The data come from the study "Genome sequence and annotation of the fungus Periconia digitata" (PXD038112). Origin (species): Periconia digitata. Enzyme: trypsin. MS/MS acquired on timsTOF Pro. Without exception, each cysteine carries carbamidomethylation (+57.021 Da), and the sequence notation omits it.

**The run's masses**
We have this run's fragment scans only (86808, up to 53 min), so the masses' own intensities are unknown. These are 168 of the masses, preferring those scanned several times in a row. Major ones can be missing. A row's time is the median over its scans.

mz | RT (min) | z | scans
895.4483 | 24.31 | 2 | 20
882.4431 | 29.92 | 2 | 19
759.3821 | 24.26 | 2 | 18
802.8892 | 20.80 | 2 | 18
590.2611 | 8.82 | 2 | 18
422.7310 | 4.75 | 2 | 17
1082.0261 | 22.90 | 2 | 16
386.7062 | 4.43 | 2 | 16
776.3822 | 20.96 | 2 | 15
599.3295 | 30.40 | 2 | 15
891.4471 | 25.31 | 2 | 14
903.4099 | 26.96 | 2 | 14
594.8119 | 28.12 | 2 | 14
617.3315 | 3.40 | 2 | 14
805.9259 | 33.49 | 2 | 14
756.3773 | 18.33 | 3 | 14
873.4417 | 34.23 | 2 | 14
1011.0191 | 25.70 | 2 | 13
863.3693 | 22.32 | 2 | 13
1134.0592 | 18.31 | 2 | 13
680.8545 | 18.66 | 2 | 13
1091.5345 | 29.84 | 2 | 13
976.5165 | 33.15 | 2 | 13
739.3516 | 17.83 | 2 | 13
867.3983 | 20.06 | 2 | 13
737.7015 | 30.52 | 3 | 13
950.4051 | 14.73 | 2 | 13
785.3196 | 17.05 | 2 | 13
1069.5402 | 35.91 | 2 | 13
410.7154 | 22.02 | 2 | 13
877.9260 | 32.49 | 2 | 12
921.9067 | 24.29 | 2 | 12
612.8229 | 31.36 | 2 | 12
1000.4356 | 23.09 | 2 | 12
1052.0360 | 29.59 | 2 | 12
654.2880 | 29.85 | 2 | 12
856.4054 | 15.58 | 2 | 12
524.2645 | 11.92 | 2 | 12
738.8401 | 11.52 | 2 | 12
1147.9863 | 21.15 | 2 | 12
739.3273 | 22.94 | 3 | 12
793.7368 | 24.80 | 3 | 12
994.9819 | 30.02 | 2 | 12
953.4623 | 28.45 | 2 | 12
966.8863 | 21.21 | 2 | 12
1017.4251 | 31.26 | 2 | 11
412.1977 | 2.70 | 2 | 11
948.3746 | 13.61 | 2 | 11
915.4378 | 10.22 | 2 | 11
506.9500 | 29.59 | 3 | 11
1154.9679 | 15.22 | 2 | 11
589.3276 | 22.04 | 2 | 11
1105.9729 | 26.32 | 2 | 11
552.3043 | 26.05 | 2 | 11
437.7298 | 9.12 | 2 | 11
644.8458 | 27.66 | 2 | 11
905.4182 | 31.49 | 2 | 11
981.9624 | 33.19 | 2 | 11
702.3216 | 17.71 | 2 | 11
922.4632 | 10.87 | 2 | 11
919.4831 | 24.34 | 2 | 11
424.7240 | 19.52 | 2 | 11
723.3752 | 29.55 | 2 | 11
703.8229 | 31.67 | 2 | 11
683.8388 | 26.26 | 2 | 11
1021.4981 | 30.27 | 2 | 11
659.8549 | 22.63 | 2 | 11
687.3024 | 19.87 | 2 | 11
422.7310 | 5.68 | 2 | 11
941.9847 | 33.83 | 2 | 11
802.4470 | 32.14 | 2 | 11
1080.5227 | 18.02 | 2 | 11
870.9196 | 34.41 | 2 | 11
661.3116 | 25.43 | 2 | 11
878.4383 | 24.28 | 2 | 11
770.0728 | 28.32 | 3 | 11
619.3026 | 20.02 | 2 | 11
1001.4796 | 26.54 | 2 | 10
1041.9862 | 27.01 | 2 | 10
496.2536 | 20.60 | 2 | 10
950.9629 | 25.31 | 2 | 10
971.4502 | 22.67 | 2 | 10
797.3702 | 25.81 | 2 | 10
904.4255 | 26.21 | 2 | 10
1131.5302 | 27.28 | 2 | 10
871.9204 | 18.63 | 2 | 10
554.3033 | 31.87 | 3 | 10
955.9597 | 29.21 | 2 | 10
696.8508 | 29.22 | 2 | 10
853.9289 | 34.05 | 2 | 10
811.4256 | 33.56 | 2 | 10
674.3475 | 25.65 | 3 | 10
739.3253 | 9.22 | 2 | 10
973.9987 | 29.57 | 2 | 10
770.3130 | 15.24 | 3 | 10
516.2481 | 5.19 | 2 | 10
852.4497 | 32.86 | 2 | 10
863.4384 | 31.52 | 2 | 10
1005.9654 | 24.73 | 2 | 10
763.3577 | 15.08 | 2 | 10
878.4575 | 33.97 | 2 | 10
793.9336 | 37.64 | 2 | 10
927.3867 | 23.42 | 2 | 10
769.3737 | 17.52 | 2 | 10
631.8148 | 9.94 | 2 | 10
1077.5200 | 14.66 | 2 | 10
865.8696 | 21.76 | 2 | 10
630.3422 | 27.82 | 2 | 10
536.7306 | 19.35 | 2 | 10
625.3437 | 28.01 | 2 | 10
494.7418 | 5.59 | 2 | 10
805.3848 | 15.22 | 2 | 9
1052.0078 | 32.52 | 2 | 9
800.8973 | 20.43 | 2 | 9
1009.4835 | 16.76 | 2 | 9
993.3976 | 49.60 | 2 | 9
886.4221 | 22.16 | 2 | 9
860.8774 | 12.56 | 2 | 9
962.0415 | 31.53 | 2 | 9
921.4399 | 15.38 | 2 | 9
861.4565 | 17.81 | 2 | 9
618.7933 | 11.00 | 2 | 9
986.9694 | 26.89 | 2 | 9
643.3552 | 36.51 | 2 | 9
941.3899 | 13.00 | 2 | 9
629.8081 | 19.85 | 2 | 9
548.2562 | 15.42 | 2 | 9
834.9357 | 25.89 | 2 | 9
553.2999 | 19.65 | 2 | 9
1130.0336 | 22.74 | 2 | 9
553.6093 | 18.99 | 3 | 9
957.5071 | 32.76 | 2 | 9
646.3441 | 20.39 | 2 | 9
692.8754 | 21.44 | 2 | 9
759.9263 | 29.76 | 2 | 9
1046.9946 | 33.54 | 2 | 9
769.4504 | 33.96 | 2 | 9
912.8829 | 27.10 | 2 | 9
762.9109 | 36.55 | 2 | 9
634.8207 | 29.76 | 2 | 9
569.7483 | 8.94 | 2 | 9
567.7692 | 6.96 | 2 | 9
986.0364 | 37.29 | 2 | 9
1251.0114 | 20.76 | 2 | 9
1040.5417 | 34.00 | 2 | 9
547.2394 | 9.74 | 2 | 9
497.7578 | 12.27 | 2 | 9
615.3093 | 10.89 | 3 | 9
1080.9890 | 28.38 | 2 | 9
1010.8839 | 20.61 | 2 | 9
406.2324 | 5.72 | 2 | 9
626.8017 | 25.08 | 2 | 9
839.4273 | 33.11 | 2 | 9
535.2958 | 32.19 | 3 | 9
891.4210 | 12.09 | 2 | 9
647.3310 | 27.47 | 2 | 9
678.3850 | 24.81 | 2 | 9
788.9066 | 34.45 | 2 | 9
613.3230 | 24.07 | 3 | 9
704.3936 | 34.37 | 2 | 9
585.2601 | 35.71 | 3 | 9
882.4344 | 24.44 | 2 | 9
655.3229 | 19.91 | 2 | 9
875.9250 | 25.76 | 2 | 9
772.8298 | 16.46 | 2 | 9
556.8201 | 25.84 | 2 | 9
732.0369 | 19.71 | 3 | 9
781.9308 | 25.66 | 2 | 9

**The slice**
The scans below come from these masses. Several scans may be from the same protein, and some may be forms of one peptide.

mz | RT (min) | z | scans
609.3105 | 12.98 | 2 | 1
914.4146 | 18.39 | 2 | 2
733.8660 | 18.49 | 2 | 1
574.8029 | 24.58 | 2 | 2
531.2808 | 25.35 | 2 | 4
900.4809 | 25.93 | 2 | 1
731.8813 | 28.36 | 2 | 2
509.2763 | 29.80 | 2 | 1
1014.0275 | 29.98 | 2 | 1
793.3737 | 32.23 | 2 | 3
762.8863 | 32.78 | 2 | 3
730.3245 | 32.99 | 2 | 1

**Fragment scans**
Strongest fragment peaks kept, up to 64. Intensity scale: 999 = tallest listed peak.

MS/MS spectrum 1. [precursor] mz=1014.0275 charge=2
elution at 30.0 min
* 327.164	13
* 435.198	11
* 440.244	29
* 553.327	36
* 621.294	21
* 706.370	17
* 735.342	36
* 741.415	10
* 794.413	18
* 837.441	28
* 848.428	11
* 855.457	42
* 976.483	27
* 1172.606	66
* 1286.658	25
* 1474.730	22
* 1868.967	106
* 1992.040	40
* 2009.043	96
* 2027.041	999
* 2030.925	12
Peptide matches:
1. GTPALISTNPVQINSVQCK (0.99)
Source protein: Uncharacterized protein (PDIGIT_LOCUS2019, A0A9W4U7A9)
Peaks accounted for:
* 327.164	13 b4
* 435.198	11 y3
* 440.244	29 b5
* 553.327	36 b6
* 621.294	21 y5
* 706.370	17 none
* 735.342	36 y6
* 741.415	10 b8
* 794.413	18 y14^2+
* 837.441	28 b9-18
* 848.428	11 y7
* 855.457	42 b9
* 976.483	27 y8
* 1172.606	66 y10
* 1286.658	25 y11
* 1474.730	22 y13
* 1868.967	106 y17
* 1992.040	40 none
* 2009.043	96 none
* 2027.041	999 prec
* 2030.925	12 none

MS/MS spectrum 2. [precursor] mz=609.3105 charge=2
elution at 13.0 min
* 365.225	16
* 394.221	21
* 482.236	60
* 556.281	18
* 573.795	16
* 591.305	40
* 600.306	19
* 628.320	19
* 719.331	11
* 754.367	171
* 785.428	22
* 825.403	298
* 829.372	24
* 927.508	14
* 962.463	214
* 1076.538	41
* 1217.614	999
Peptide matches:
1. AALHAYSDTLR (0.99)
Source protein: NAD(P)-binding protein (PDIGIT_LOCUS1221, A0A9W4U4G0)
Peaks accounted for:
* 365.225	16 none
* 394.221	21 none
* 482.236	60 none
* 556.281	18 none
* 573.795	16 y10^2+
* 591.305	40 y5
* 600.306	19 prec-18^2+
* 628.320	19 none
* 719.331	11 none
* 754.367	171 y6
* 785.428	22 none
* 825.403	298 y7
* 829.372	24 b8
* 927.508	14 none
* 962.463	214 y8
* 1076.538	41 none
* 1217.614	999 prec

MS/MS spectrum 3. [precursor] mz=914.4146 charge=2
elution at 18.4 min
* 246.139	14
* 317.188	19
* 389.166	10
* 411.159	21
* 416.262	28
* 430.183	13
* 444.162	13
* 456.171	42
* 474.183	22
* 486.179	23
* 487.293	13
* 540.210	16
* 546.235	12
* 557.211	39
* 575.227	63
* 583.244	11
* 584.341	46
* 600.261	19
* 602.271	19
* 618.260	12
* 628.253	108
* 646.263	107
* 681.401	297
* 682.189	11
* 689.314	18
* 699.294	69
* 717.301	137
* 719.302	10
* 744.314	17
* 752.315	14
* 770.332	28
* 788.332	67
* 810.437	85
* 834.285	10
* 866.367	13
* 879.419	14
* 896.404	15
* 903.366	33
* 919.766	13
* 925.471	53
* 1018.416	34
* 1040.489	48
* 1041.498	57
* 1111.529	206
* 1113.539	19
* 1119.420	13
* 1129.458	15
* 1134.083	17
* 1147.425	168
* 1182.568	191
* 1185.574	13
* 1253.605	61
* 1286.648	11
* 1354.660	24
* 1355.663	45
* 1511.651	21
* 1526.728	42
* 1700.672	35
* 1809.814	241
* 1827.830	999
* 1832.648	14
Peptide matches:
1. ADDTATAAADDEPPAVAAR (0.99)
Source protein: Chitin-binding type-1 domain-containing protein (PDIGIT_LOCUS8953, A0A9W4UH58)
Peaks accounted for:
* 246.139	14 none
* 317.188	19 y3
* 389.166	10 internal DTAT
* 411.159	21 none
* 416.262	28 y4
* 430.183	13 none
* 444.162	13 none
* 456.171	42 b5-18
* 474.183	22 b5
* 486.179	23 none
* 487.293	13 y5
* 540.210	16 none
* 546.235	12 none
* 557.211	39 b6-18
* 575.227	63 b6
* 583.244	11 none
* 584.341	46 y6
* 600.261	19 none
* 602.271	19 none
* 618.260	12 none
* 628.253	108 b7-18
* 646.263	107 b7
* 681.401	297 y7
* 682.189	11 none
* 689.314	18 none
* 699.294	69 b8-18
* 717.301	137 b8
* 719.302	10 none
* 744.314	17 none
* 752.315	14 none
* 770.332	28 b9-18
* 788.332	67 b9
* 810.437	85 y8
* 834.285	10 none
* 866.367	13 none
* 879.419	14 none
* 896.404	15 none
* 903.366	33 b10
* 919.766	13 none
* 925.471	53 y9
* 1018.416	34 b11
* 1040.489	48 y10
* 1041.498	57 y10 isotope
* 1111.529	206 y11
* 1113.539	19 none
* 1119.420	13 none
* 1129.458	15 none
* 1134.083	17 none
* 1147.425	168 b12
* 1182.568	191 y12
* 1185.574	13 none
* 1253.605	61 y13
* 1286.648	11 none
* 1354.660	24 y14
* 1355.663	45 none
* 1511.651	21 b16
* 1526.728	42 y16
* 1700.672	35 none
* 1809.814	241 none
* 1827.830	999 prec
* 1832.648	14 none

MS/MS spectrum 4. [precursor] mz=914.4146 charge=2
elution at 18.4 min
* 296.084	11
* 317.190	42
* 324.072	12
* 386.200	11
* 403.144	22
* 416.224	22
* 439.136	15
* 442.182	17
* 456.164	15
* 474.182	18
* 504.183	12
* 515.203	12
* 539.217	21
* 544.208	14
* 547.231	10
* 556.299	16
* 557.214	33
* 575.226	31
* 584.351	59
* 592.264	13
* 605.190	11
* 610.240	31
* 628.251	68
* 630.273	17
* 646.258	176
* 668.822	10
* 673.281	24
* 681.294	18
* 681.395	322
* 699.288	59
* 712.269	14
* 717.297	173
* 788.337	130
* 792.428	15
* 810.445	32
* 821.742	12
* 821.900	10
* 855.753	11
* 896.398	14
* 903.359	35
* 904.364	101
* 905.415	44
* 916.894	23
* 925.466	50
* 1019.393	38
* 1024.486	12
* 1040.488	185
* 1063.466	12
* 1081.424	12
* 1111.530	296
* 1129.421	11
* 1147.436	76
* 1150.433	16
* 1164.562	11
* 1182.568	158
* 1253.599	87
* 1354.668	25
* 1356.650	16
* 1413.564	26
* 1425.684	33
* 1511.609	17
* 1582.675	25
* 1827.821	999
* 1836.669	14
The same precursor as scan 3 and at about the same time. Shared peaks include that scan's y7, y8, y9, y10, y11, y12, y13 and y14.
Peptide matches:
1. ADDTATAAADDEPPAVAAR (0.99)
Source protein: Chitin-binding type-1 domain-containing protein (PDIGIT_LOCUS8953, A0A9W4UH58)
Peaks accounted for:
* 296.084	11 none
* 317.190	42 y3
* 324.072	12 none
* 386.200	11 none
* 403.144	22 b4
* 416.224	22 none
* 439.136	15 none
* 442.182	17 none
* 456.164	15 b5-18
* 474.182	18 b5
* 504.183	12 none
* 515.203	12 none
* 539.217	21 none
* 544.208	14 none
* 547.231	10 a6
* 556.299	16 none
* 557.214	33 b6-18
* 575.226	31 b6
* 584.351	59 y6
* 592.264	13 none
* 605.190	11 none
* 610.240	31 none
* 628.251	68 b7-18
* 630.273	17 none
* 646.258	176 b7
* 668.822	10 y14-18^2+
* 673.281	24 none
* 681.294	18 none
* 681.395	322 y7
* 699.288	59 b8-18
* 712.269	14 none
* 717.297	173 b8
* 788.337	130 b9
* 792.428	15 y8-18
* 810.445	32 y8
* 821.742	12 none
* 821.900	10 none
* 855.753	11 none
* 896.398	14 none
* 903.359	35 b10
* 904.364	101 none
* 905.415	44 prec-18^2+
* 916.894	23 none
* 925.466	50 y9
* 1019.393	38 none
* 1024.486	12 none
* 1040.488	185 y10
* 1063.466	12 none
* 1081.424	12 none
* 1111.530	296 y11
* 1129.421	11 b12-18
* 1147.436	76 b12
* 1150.433	16 none
* 1164.562	11 y12-18
* 1182.568	158 y12
* 1253.599	87 y13
* 1354.668	25 y14
* 1356.650	16 none
* 1413.564	26 none
* 1425.684	33 y15
* 1511.609	17 b16
* 1582.675	25 b17
* 1827.821	999 prec
* 1836.669	14 none

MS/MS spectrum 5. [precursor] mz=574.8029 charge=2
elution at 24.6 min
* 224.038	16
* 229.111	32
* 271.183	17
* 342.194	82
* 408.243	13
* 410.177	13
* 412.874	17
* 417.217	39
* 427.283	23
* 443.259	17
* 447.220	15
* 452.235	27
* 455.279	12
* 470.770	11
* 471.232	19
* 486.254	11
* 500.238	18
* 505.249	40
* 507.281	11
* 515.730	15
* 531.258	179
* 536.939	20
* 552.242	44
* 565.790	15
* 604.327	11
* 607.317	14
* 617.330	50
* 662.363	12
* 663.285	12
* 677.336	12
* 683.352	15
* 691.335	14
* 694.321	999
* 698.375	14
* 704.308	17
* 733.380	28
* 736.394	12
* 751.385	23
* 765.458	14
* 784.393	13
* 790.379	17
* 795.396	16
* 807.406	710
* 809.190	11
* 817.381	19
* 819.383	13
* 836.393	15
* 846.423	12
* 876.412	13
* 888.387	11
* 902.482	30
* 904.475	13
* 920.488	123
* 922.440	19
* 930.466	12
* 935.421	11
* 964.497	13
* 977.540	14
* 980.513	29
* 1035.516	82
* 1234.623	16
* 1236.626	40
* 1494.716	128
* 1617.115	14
Peptide matches:
1. LDILYNNAGR (0.99)
Source protein: NAD(P)-binding protein (PDIGIT_LOCUS1221, A0A9W4U4G0)
Peaks accounted for:
* 224.038	16 none
* 229.111	32 none
* 271.183	17 none
* 342.194	82 b3
* 408.243	13 none
* 410.177	13 none
* 412.874	17 none
* 417.217	39 y4
* 427.283	23 none
* 443.259	17 none
* 447.220	15 none
* 452.235	27 y8-17^2+
* 455.279	12 b4
* 470.770	11 none
* 471.232	19 none
* 486.254	11 none
* 500.238	18 none
* 505.249	40 none
* 507.281	11 none
* 515.730	15 none
* 531.258	179 y5
* 536.939	20 none
* 552.242	44 none
* 565.790	15 prec-18^2+
* 604.327	11 none
* 607.317	14 none
* 617.330	50 none
* 662.363	12 none
* 663.285	12 none
* 677.336	12 none
* 683.352	15 none
* 691.335	14 none
* 694.321	999 y6
* 698.375	14 none
* 704.308	17 none
* 733.380	28 none
* 736.394	12 none
* 751.385	23 none
* 765.458	14 none
* 784.393	13 none
* 790.379	17 y7-17
* 795.396	16 none
* 807.406	710 y7
* 809.190	11 none
* 817.381	19 none
* 819.383	13 none
* 836.393	15 none
* 846.423	12 b7
* 876.412	13 none
* 888.387	11 none
* 902.482	30 none
* 904.475	13 none
* 920.488	123 y8
* 922.440	19 none
* 930.466	12 none
* 935.421	11 none
* 964.497	13 none
* 977.540	14 none
* 980.513	29 none
* 1035.516	82 y9
* 1234.623	16 none
* 1236.626	40 none
* 1494.716	128 none
* 1617.115	14 none

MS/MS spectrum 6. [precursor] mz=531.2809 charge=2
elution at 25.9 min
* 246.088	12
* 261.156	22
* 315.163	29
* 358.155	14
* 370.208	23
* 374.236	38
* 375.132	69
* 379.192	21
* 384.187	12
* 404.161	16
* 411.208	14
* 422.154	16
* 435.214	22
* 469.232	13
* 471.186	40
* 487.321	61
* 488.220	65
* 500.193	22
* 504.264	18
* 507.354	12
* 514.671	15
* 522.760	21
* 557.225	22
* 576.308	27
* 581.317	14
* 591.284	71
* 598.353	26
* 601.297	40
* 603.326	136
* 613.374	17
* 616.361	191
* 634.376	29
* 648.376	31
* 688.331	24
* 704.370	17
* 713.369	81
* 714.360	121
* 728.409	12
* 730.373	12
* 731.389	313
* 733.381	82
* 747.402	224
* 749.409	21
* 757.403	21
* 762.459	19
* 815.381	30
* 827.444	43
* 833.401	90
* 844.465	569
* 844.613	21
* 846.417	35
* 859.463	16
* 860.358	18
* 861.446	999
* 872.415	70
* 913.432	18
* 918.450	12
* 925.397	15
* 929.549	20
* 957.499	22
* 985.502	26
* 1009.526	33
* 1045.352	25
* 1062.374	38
Peptide matches:
1. SINMEILNK (0.99)
Source protein: Chitin-binding type-1 domain-containing protein (PDIGIT_LOCUS8953, A0A9W4UH58)
Peaks accounted for:
* 246.088	12 none
* 261.156	22 y2
* 315.163	29 b3
* 358.155	14 none
* 370.208	23 none
* 374.236	38 y3
* 375.132	69 internal NME
* 379.192	21 none
* 384.187	12 none
* 404.161	16 none
* 411.208	14 none
* 422.154	16 none
* 435.214	22 none
* 469.232	13 none
* 471.186	40 none
* 487.321	61 y4
* 488.220	65 none
* 500.193	22 none
* 504.264	18 none
* 507.354	12 none
* 514.671	15 none
* 522.760	21 none
* 557.225	22 none
* 576.308	27 none
* 581.317	14 none
* 591.284	71 none
* 598.353	26 y5-18
* 601.297	40 none
* 603.326	136 none
* 613.374	17 none
* 616.361	191 y5
* 634.376	29 none
* 648.376	31 none
* 688.331	24 b6
* 704.370	17 none
* 713.369	81 none
* 714.360	121 none
* 728.409	12 none
* 730.373	12 y6-17
* 731.389	313 none
* 733.381	82 none
* 747.402	224 y6
* 749.409	21 none
* 757.403	21 none
* 762.459	19 none
* 815.381	30 none
* 827.444	43 none
* 833.401	90 none
* 844.465	569 none
* 844.613	21 none
* 846.417	35 none
* 859.463	16 none
* 860.358	18 none
* 861.446	999 y7
* 872.415	70 none
* 913.432	18 none
* 918.450	12 none
* 925.397	15 none
* 929.549	20 none
* 957.499	22 y8-17
* 985.502	26 none
* 1009.526	33 none
* 1045.352	25 none
* 1062.374	38 none

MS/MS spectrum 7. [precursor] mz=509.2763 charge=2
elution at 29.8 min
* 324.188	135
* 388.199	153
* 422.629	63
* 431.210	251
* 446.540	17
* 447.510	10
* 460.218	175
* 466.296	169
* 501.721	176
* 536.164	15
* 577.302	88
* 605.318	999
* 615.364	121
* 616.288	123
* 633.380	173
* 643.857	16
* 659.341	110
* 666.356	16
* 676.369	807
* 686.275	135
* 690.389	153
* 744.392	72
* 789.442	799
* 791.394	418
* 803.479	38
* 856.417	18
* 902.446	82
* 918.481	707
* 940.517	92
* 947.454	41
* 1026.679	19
Peptide matches:
1. VELAPFDVK (0.65)
2. something unlisted (0.35)
Source protein: NAD(P)-binding protein (PDIGIT_LOCUS1221, A0A9W4U4G0), if the peptide is right
Peaks accounted for:
* 324.188	135 b3-18
* 388.199	153 none
* 422.629	63 none
* 431.210	251 none
* 446.540	17 none
* 447.510	10 none
* 460.218	175 none
* 466.296	169 none
* 501.721	176 none
* 536.164	15 none
* 577.302	88 none
* 605.318	999 y5
* 615.364	121 none
* 616.288	123 none
* 633.380	173 none
* 643.857	16 none
* 659.341	110 y6-17
* 666.356	16 none
* 676.369	807 y6
* 686.275	135 none
* 690.389	153 none
* 744.392	72 none
* 789.442	799 y7
* 791.394	418 none
* 803.479	38 none
* 856.417	18 none
* 902.446	82 none
* 918.481	707 y8
* 940.517	92 none
* 947.454	41 none
* 1026.679	19 none

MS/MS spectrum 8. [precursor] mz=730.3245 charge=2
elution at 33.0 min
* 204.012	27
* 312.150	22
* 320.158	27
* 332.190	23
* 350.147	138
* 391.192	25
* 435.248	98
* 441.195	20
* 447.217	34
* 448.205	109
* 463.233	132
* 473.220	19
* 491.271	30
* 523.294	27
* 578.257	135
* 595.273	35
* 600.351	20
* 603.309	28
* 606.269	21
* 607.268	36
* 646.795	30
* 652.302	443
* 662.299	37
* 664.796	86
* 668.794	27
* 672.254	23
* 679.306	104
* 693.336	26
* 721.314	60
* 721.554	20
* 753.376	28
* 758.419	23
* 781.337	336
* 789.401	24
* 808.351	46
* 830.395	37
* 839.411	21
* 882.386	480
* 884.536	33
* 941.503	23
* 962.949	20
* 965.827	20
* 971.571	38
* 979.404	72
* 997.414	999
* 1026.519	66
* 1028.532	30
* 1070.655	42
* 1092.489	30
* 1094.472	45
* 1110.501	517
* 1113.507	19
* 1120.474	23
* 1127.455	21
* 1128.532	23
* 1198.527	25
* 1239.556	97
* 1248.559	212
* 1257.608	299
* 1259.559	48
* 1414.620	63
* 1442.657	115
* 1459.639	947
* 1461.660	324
Peptide matches:
1. MAFLDTEGFDASR (0.99)
Source protein: Chitin-binding type-1 domain-containing protein (PDIGIT_LOCUS8953, A0A9W4UH58)
Peaks accounted for:
* 204.012	27 none
* 312.150	22 none
* 320.158	27 none
* 332.190	23 none
* 350.147	138 b3
* 391.192	25 none
* 435.248	98 none
* 441.195	20 none
* 447.217	34 internal AFLD
* 448.205	109 y4
* 463.233	132 b4
* 473.220	19 none
* 491.271	30 none
* 523.294	27 none
* 578.257	135 b5
* 595.273	35 y5
* 600.351	20 none
* 603.309	28 none
* 606.269	21 none
* 607.268	36 none
* 646.795	30 none
* 652.302	443 y6
* 662.299	37 none
* 664.796	86 y12^2+
* 668.794	27 none
* 672.254	23 none
* 679.306	104 b6
* 693.336	26 none
* 721.314	60 prec-18^2+
* 721.554	20 none
* 753.376	28 none
* 758.419	23 none
* 781.337	336 y7
* 789.401	24 none
* 808.351	46 b7
* 830.395	37 none
* 839.411	21 none
* 882.386	480 y8
* 884.536	33 none
* 941.503	23 none
* 962.949	20 none
* 965.827	20 none
* 971.571	38 none
* 979.404	72 y9-18
* 997.414	999 y9
* 1026.519	66 none
* 1028.532	30 none
* 1070.655	42 none
* 1092.489	30 y10-18
* 1094.472	45 none
* 1110.501	517 y10
* 1113.507	19 none
* 1120.474	23 none
* 1127.455	21 b10
* 1128.532	23 none
* 1198.527	25 b11
* 1239.556	97 y11-18
* 1248.559	212 none
* 1257.608	299 none
* 1259.559	48 none
* 1414.620	63 none
* 1442.657	115 none
* 1459.639	947 prec
* 1461.660	324 none

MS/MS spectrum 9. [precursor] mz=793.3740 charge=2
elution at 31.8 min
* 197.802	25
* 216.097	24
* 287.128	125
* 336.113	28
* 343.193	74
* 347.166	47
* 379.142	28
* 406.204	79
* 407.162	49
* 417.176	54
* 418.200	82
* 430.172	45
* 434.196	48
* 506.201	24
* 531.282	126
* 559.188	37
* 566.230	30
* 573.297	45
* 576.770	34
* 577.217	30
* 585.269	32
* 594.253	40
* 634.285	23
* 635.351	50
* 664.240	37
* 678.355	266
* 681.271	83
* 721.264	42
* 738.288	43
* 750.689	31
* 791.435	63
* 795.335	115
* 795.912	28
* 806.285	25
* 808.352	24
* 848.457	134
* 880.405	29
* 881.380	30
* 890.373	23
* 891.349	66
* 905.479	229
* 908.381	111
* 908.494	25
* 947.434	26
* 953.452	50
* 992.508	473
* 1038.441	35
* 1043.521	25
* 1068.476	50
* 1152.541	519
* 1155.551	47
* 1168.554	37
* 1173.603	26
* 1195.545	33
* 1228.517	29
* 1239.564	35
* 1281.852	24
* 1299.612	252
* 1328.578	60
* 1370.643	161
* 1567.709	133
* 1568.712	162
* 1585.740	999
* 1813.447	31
Peptide matches:
1. TNAFCSGGIFLADGR (0.99)
Source protein: Chitin-binding type-1 domain-containing protein (PDIGIT_LOCUS8953, A0A9W4UH58)
Peaks accounted for:
* 197.802	25 none
* 216.097	24 b2
* 287.128	125 b3
* 336.113	28 none
* 343.193	74 none
* 347.166	47 y3
* 379.142	28 internal AFC
* 406.204	79 a4
* 407.162	49 none
* 417.176	54 b4-17
* 418.200	82 y4
* 430.172	45 none
* 434.196	48 b4
* 506.201	24 none
* 531.282	126 y5
* 559.188	37 none
* 566.230	30 none
* 573.297	45 none
* 576.770	34 y11^2+
* 577.217	30 b5-17
* 585.269	32 none
* 594.253	40 none
* 634.285	23 none
* 635.351	50 none
* 664.240	37 b6-17
* 678.355	266 y6
* 681.271	83 b6
* 721.264	42 b7-17
* 738.288	43 b7
* 750.689	31 none
* 791.435	63 y7
* 795.335	115 none
* 795.912	28 none
* 806.285	25 none
* 808.352	24 none
* 848.457	134 y8
* 880.405	29 none
* 881.380	30 none
* 890.373	23 b9-18
* 891.349	66 b9-17
* 905.479	229 y9
* 908.381	111 b9
* 908.494	25 none
* 947.434	26 none
* 953.452	50 none
* 992.508	473 y10
* 1038.441	35 b10-17
* 1043.521	25 none
* 1068.476	50 none
* 1152.541	519 y11
* 1155.551	47 none
* 1168.554	37 b11
* 1173.603	26 none
* 1195.545	33 none
* 1228.517	29 none
* 1239.564	35 b12
* 1281.852	24 none
* 1299.612	252 y12
* 1328.578	60 none
* 1370.643	161 y13
* 1567.709	133 none
* 1568.712	162 none
* 1585.740	999 prec
* 1813.447	31 none

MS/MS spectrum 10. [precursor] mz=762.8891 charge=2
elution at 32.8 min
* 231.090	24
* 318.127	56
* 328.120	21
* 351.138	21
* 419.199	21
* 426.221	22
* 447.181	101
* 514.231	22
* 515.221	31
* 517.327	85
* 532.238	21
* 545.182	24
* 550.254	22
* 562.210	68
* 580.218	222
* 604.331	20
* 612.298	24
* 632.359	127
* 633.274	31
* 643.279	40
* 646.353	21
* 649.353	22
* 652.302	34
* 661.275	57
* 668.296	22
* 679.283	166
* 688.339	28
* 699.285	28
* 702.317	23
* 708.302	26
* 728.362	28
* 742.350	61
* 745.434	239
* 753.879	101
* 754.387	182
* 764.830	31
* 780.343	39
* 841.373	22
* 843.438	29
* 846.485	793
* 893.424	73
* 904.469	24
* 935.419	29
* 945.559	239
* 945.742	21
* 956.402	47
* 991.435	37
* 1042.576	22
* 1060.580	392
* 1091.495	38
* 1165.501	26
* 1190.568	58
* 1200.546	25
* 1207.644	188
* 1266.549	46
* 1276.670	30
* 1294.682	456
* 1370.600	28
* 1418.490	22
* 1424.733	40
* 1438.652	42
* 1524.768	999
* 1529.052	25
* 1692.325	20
Peptide matches:
1. TESFDVTLDTVVAK (0.99)
Source protein: Uncharacterized protein (PDIGIT_LOCUS2019, A0A9W4U7A9)
Peaks accounted for:
* 231.090	24 none
* 318.127	56 b3
* 328.120	21 none
* 351.138	21 none
* 419.199	21 none
* 426.221	22 none
* 447.181	101 b4-18
* 514.231	22 none
* 515.221	31 none
* 517.327	85 y5
* 532.238	21 none
* 545.182	24 none
* 550.254	22 none
* 562.210	68 b5-18
* 580.218	222 b5
* 604.331	20 y11^2+
* 612.298	24 none
* 632.359	127 y6
* 633.274	31 none
* 643.279	40 none
* 646.353	21 none
* 649.353	22 none
* 652.302	34 none
* 661.275	57 b6-18
* 668.296	22 none
* 679.283	166 b6
* 688.339	28 none
* 699.285	28 none
* 702.317	23 none
* 708.302	26 none
* 728.362	28 none
* 742.350	61 none
* 745.434	239 y7
* 753.879	101 prec-18^2+
* 754.387	182 prec-17^2+
* 764.830	31 none
* 780.343	39 b7
* 841.373	22 none
* 843.438	29 none
* 846.485	793 y8
* 893.424	73 b8
* 904.469	24 none
* 935.419	29 none
* 945.559	239 y9
* 945.742	21 none
* 956.402	47 none
* 991.435	37 none
* 1042.576	22 y10-18
* 1060.580	392 y10
* 1091.495	38 b10-18
* 1165.501	26 none
* 1190.568	58 b11-18
* 1200.546	25 none
* 1207.644	188 y11
* 1266.549	46 none
* 1276.670	30 y12-18
* 1294.682	456 y12
* 1370.600	28 none
* 1418.490	22 none
* 1424.733	40 none
* 1438.652	42 none
* 1524.768	999 prec
* 1529.052	25 none
* 1692.325	20 none

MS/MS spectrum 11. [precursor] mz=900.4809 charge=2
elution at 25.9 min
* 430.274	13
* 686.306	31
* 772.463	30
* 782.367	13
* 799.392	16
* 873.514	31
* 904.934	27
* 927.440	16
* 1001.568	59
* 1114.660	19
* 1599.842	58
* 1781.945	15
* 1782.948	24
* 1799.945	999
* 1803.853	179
Peptide matches:
1. LSGGGNEAIQTGATIGVVR (0.90)
Source protein: Replication factor C subunit 3 (PDIGIT_LOCUS6529, A0A9W4UD34)
Peaks accounted for:
* 430.274	13 y4
* 686.306	31 b8
* 772.463	30 y8
* 782.367	13 b9-17
* 799.392	16 b9
* 873.514	31 y9
* 904.934	27 none
* 927.440	16 b10
* 1001.568	59 y10
* 1114.660	19 y11
* 1599.842	58 y17
* 1781.945	15 none
* 1782.948	24 none
* 1799.945	999 prec
* 1803.853	179 none

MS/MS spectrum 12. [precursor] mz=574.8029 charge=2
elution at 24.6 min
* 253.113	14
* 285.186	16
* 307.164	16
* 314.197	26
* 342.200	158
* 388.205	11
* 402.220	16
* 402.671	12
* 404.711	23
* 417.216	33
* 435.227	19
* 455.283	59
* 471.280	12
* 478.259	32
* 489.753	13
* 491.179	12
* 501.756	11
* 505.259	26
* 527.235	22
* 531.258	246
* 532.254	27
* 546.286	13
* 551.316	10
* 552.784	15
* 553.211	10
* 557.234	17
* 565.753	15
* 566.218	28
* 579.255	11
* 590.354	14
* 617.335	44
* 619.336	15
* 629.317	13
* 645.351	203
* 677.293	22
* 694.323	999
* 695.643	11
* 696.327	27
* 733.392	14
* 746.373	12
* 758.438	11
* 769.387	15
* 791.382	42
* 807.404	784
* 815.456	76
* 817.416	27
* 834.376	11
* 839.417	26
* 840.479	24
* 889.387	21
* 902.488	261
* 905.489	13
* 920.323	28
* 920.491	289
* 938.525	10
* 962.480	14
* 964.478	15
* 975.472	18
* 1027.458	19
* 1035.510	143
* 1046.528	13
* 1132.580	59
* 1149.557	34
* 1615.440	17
The same precursor as scan 5 and at about the same time. Shared peaks include scan 5's b3, b4, y4, y5, y6, y7, y8 and y9.
Peptide matches:
1. LDILYNNAGR (0.99)
Source protein: NAD(P)-binding protein (PDIGIT_LOCUS1221, A0A9W4U4G0)
Peaks accounted for:
* 253.113	14 none
* 285.186	16 none
* 307.164	16 none
* 314.197	26 none
* 342.200	158 b3
* 388.205	11 none
* 402.220	16 none
* 402.671	12 none
* 404.711	23 none
* 417.216	33 y4
* 435.227	19 none
* 455.283	59 b4
* 471.280	12 none
* 478.259	32 none
* 489.753	13 none
* 491.179	12 none
* 501.756	11 none
* 505.259	26 internal DILY
* 527.235	22 none
* 531.258	246 y5
* 532.254	27 none
* 546.286	13 none
* 551.316	10 none
* 552.784	15 none
* 553.211	10 none
* 557.234	17 none
* 565.753	15 none
* 566.218	28 none
* 579.255	11 none
* 590.354	14 none
* 617.335	44 none
* 619.336	15 none
* 629.317	13 none
* 645.351	203 none
* 677.293	22 y6-17
* 694.323	999 y6
* 695.643	11 none
* 696.327	27 none
* 733.392	14 none
* 746.373	12 none
* 758.438	11 none
* 769.387	15 none
* 791.382	42 none
* 807.404	784 y7
* 815.456	76 none
* 817.416	27 none
* 834.376	11 none
* 839.417	26 none
* 840.479	24 none
* 889.387	21 none
* 902.488	261 none
* 905.489	13 none
* 920.323	28 none
* 920.491	289 y8
* 938.525	10 none
* 962.480	14 none
* 964.478	15 none
* 975.472	18 none
* 1027.458	19 none
* 1035.510	143 y9
* 1046.528	13 none
* 1132.580	59 none
* 1149.557	34 none
* 1615.440	17 none

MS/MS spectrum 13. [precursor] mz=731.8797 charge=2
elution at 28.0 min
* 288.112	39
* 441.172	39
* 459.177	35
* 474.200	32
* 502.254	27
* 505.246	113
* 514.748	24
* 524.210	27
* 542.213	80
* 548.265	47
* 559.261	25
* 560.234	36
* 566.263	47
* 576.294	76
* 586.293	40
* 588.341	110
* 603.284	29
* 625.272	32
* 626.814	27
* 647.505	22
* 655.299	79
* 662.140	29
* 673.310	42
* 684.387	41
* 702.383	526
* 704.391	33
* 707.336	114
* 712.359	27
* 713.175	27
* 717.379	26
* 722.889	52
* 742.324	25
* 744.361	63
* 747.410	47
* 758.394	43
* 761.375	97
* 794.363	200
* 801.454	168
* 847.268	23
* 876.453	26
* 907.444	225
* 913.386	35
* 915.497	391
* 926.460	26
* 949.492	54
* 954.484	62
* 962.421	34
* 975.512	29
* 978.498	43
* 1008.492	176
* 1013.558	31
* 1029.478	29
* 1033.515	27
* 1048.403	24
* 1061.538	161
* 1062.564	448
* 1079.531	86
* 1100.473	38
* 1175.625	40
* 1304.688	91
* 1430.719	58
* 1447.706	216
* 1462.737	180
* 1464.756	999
Peptide matches:
1. SAEIFNVNGGTVVR (0.90)
Source protein: Chitin-binding type-1 domain-containing protein (PDIGIT_LOCUS8953, A0A9W4UH58)
Peaks accounted for:
* 288.112	39 b3
* 441.172	39 none
* 459.177	35 none
* 474.200	32 none
* 502.254	27 none
* 505.246	113 none
* 514.748	24 none
* 524.210	27 none
* 542.213	80 none
* 548.265	47 b5
* 559.261	25 none
* 560.234	36 none
* 566.263	47 none
* 576.294	76 none
* 586.293	40 none
* 588.341	110 y6
* 603.284	29 none
* 625.272	32 none
* 626.814	27 none
* 647.505	22 none
* 655.299	79 none
* 662.140	29 none
* 673.310	42 none
* 684.387	41 none
* 702.383	526 y7
* 704.391	33 none
* 707.336	114 none
* 712.359	27 none
* 713.175	27 none
* 717.379	26 none
* 722.889	52 none
* 742.324	25 none
* 744.361	63 b7-17
* 747.410	47 none
* 758.394	43 none
* 761.375	97 b7
* 794.363	200 none
* 801.454	168 y8
* 847.268	23 none
* 876.453	26 none
* 907.444	225 none
* 913.386	35 none
* 915.497	391 y9
* 926.460	26 none
* 949.492	54 none
* 954.484	62 none
* 962.421	34 none
* 975.512	29 none
* 978.498	43 none
* 1008.492	176 none
* 1013.558	31 none
* 1029.478	29 none
* 1033.515	27 none
* 1048.403	24 none
* 1061.538	161 none
* 1062.564	448 y10
* 1079.531	86 none
* 1100.473	38 none
* 1175.625	40 y11
* 1304.688	91 y12
* 1430.719	58 none
* 1447.706	216 none
* 1462.737	180 none
* 1464.756	999 none

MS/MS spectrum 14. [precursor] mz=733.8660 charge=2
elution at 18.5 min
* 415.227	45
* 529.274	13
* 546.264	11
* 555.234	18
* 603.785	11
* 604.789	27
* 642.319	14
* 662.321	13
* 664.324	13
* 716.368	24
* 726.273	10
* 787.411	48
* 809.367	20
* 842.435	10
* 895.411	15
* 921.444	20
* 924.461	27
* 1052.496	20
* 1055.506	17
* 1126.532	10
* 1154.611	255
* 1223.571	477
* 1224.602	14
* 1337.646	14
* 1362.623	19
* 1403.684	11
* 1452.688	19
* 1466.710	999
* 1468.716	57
Peptide matches:
1. SGVPAMHAGLMPNGK (0.90)
Source protein: Chitin-binding type-1 domain-containing protein (PDIGIT_LOCUS8953, A0A9W4UH58)
Peaks accounted for:
* 415.227	45 y4
* 529.274	13 none
* 546.264	11 y5
* 555.234	18 none
* 603.785	11 y12-17^2+
* 604.789	27 none
* 642.319	14 y6-17
* 662.321	13 none
* 664.324	13 none
* 716.368	24 y7
* 726.273	10 none
* 787.411	48 y8
* 809.367	20 none
* 842.435	10 none
* 895.411	15 none
* 921.444	20 b10
* 924.461	27 y9
* 1052.496	20 b11
* 1055.506	17 y10
* 1126.532	10 y11
* 1154.611	255 none
* 1223.571	477 y12
* 1224.602	14 none
* 1337.646	14 none
* 1362.623	19 none
* 1403.684	11 none
* 1452.688	19 none
* 1466.710	999 prec
* 1468.716	57 none

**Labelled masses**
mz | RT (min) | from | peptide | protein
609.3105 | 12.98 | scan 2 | AALHAYSDTLR | NAD(P)-binding protein (A0A9W4U4G0)
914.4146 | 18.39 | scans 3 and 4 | ADDTATAAADDEPPAVAAR | Chitin-binding type-1 domain-containing protein (A0A9W4UH58)
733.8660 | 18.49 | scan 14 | SGVPAMHAGLMPNGK | Chitin-binding type-1 domain-containing protein (A0A9W4UH58)
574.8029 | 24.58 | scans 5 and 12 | LDILYNNAGR | NAD(P)-binding protein (A0A9W4U4G0)
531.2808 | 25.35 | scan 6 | SINMEILNK | Chitin-binding type-1 domain-containing protein (A0A9W4UH58)
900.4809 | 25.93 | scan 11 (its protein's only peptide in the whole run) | LSGGGNEAIQTGATIGVVR | Replication factor C subunit 3 (A0A9W4UD34) (rests on one peptide)
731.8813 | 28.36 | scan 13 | SAEIFNVNGGTVVR | Chitin-binding type-1 domain-containing protein (A0A9W4UH58)
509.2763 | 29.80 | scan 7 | VELAPFDVK (uncertain) | NAD(P)-binding protein (A0A9W4U4G0), if the peptide is right
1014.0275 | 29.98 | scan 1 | GTPALISTNPVQINSVQCK | Uncharacterized protein (A0A9W4U7A9)
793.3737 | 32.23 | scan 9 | TNAFCSGGIFLADGR | Chitin-binding type-1 domain-containing protein (A0A9W4UH58)
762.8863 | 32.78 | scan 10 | TESFDVTLDTVVAK | Uncharacterized protein (A0A9W4U7A9)
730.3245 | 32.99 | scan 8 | MAFLDTEGFDASR | Chitin-binding type-1 domain-containing protein (A0A9W4UH58)

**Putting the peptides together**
- Scans 1 and 10: 2 peptides of Uncharacterized protein (PDIGIT_LOCUS2019, A0A9W4U7A9). These scans cover residues 33-46 and 88-106 of its 192 residues.
- Scans 2, 5 and 12: 2 peptides of NAD(P)-binding protein (PDIGIT_LOCUS1221, A0A9W4U4G0). These scans cover residues 80-89 and 155-165 of its 290 residues. Scan 7 may belong here too.
- Scans 3, 4, 6, 8, 9, 13 and 14: 6 peptides of Chitin-binding type-1 domain-containing protein (PDIGIT_LOCUS8953, A0A9W4UH58). These scans cover residues 128-146, 315-329, 369-383, 483-491, 516-529 and 767-779 of its 819 residues.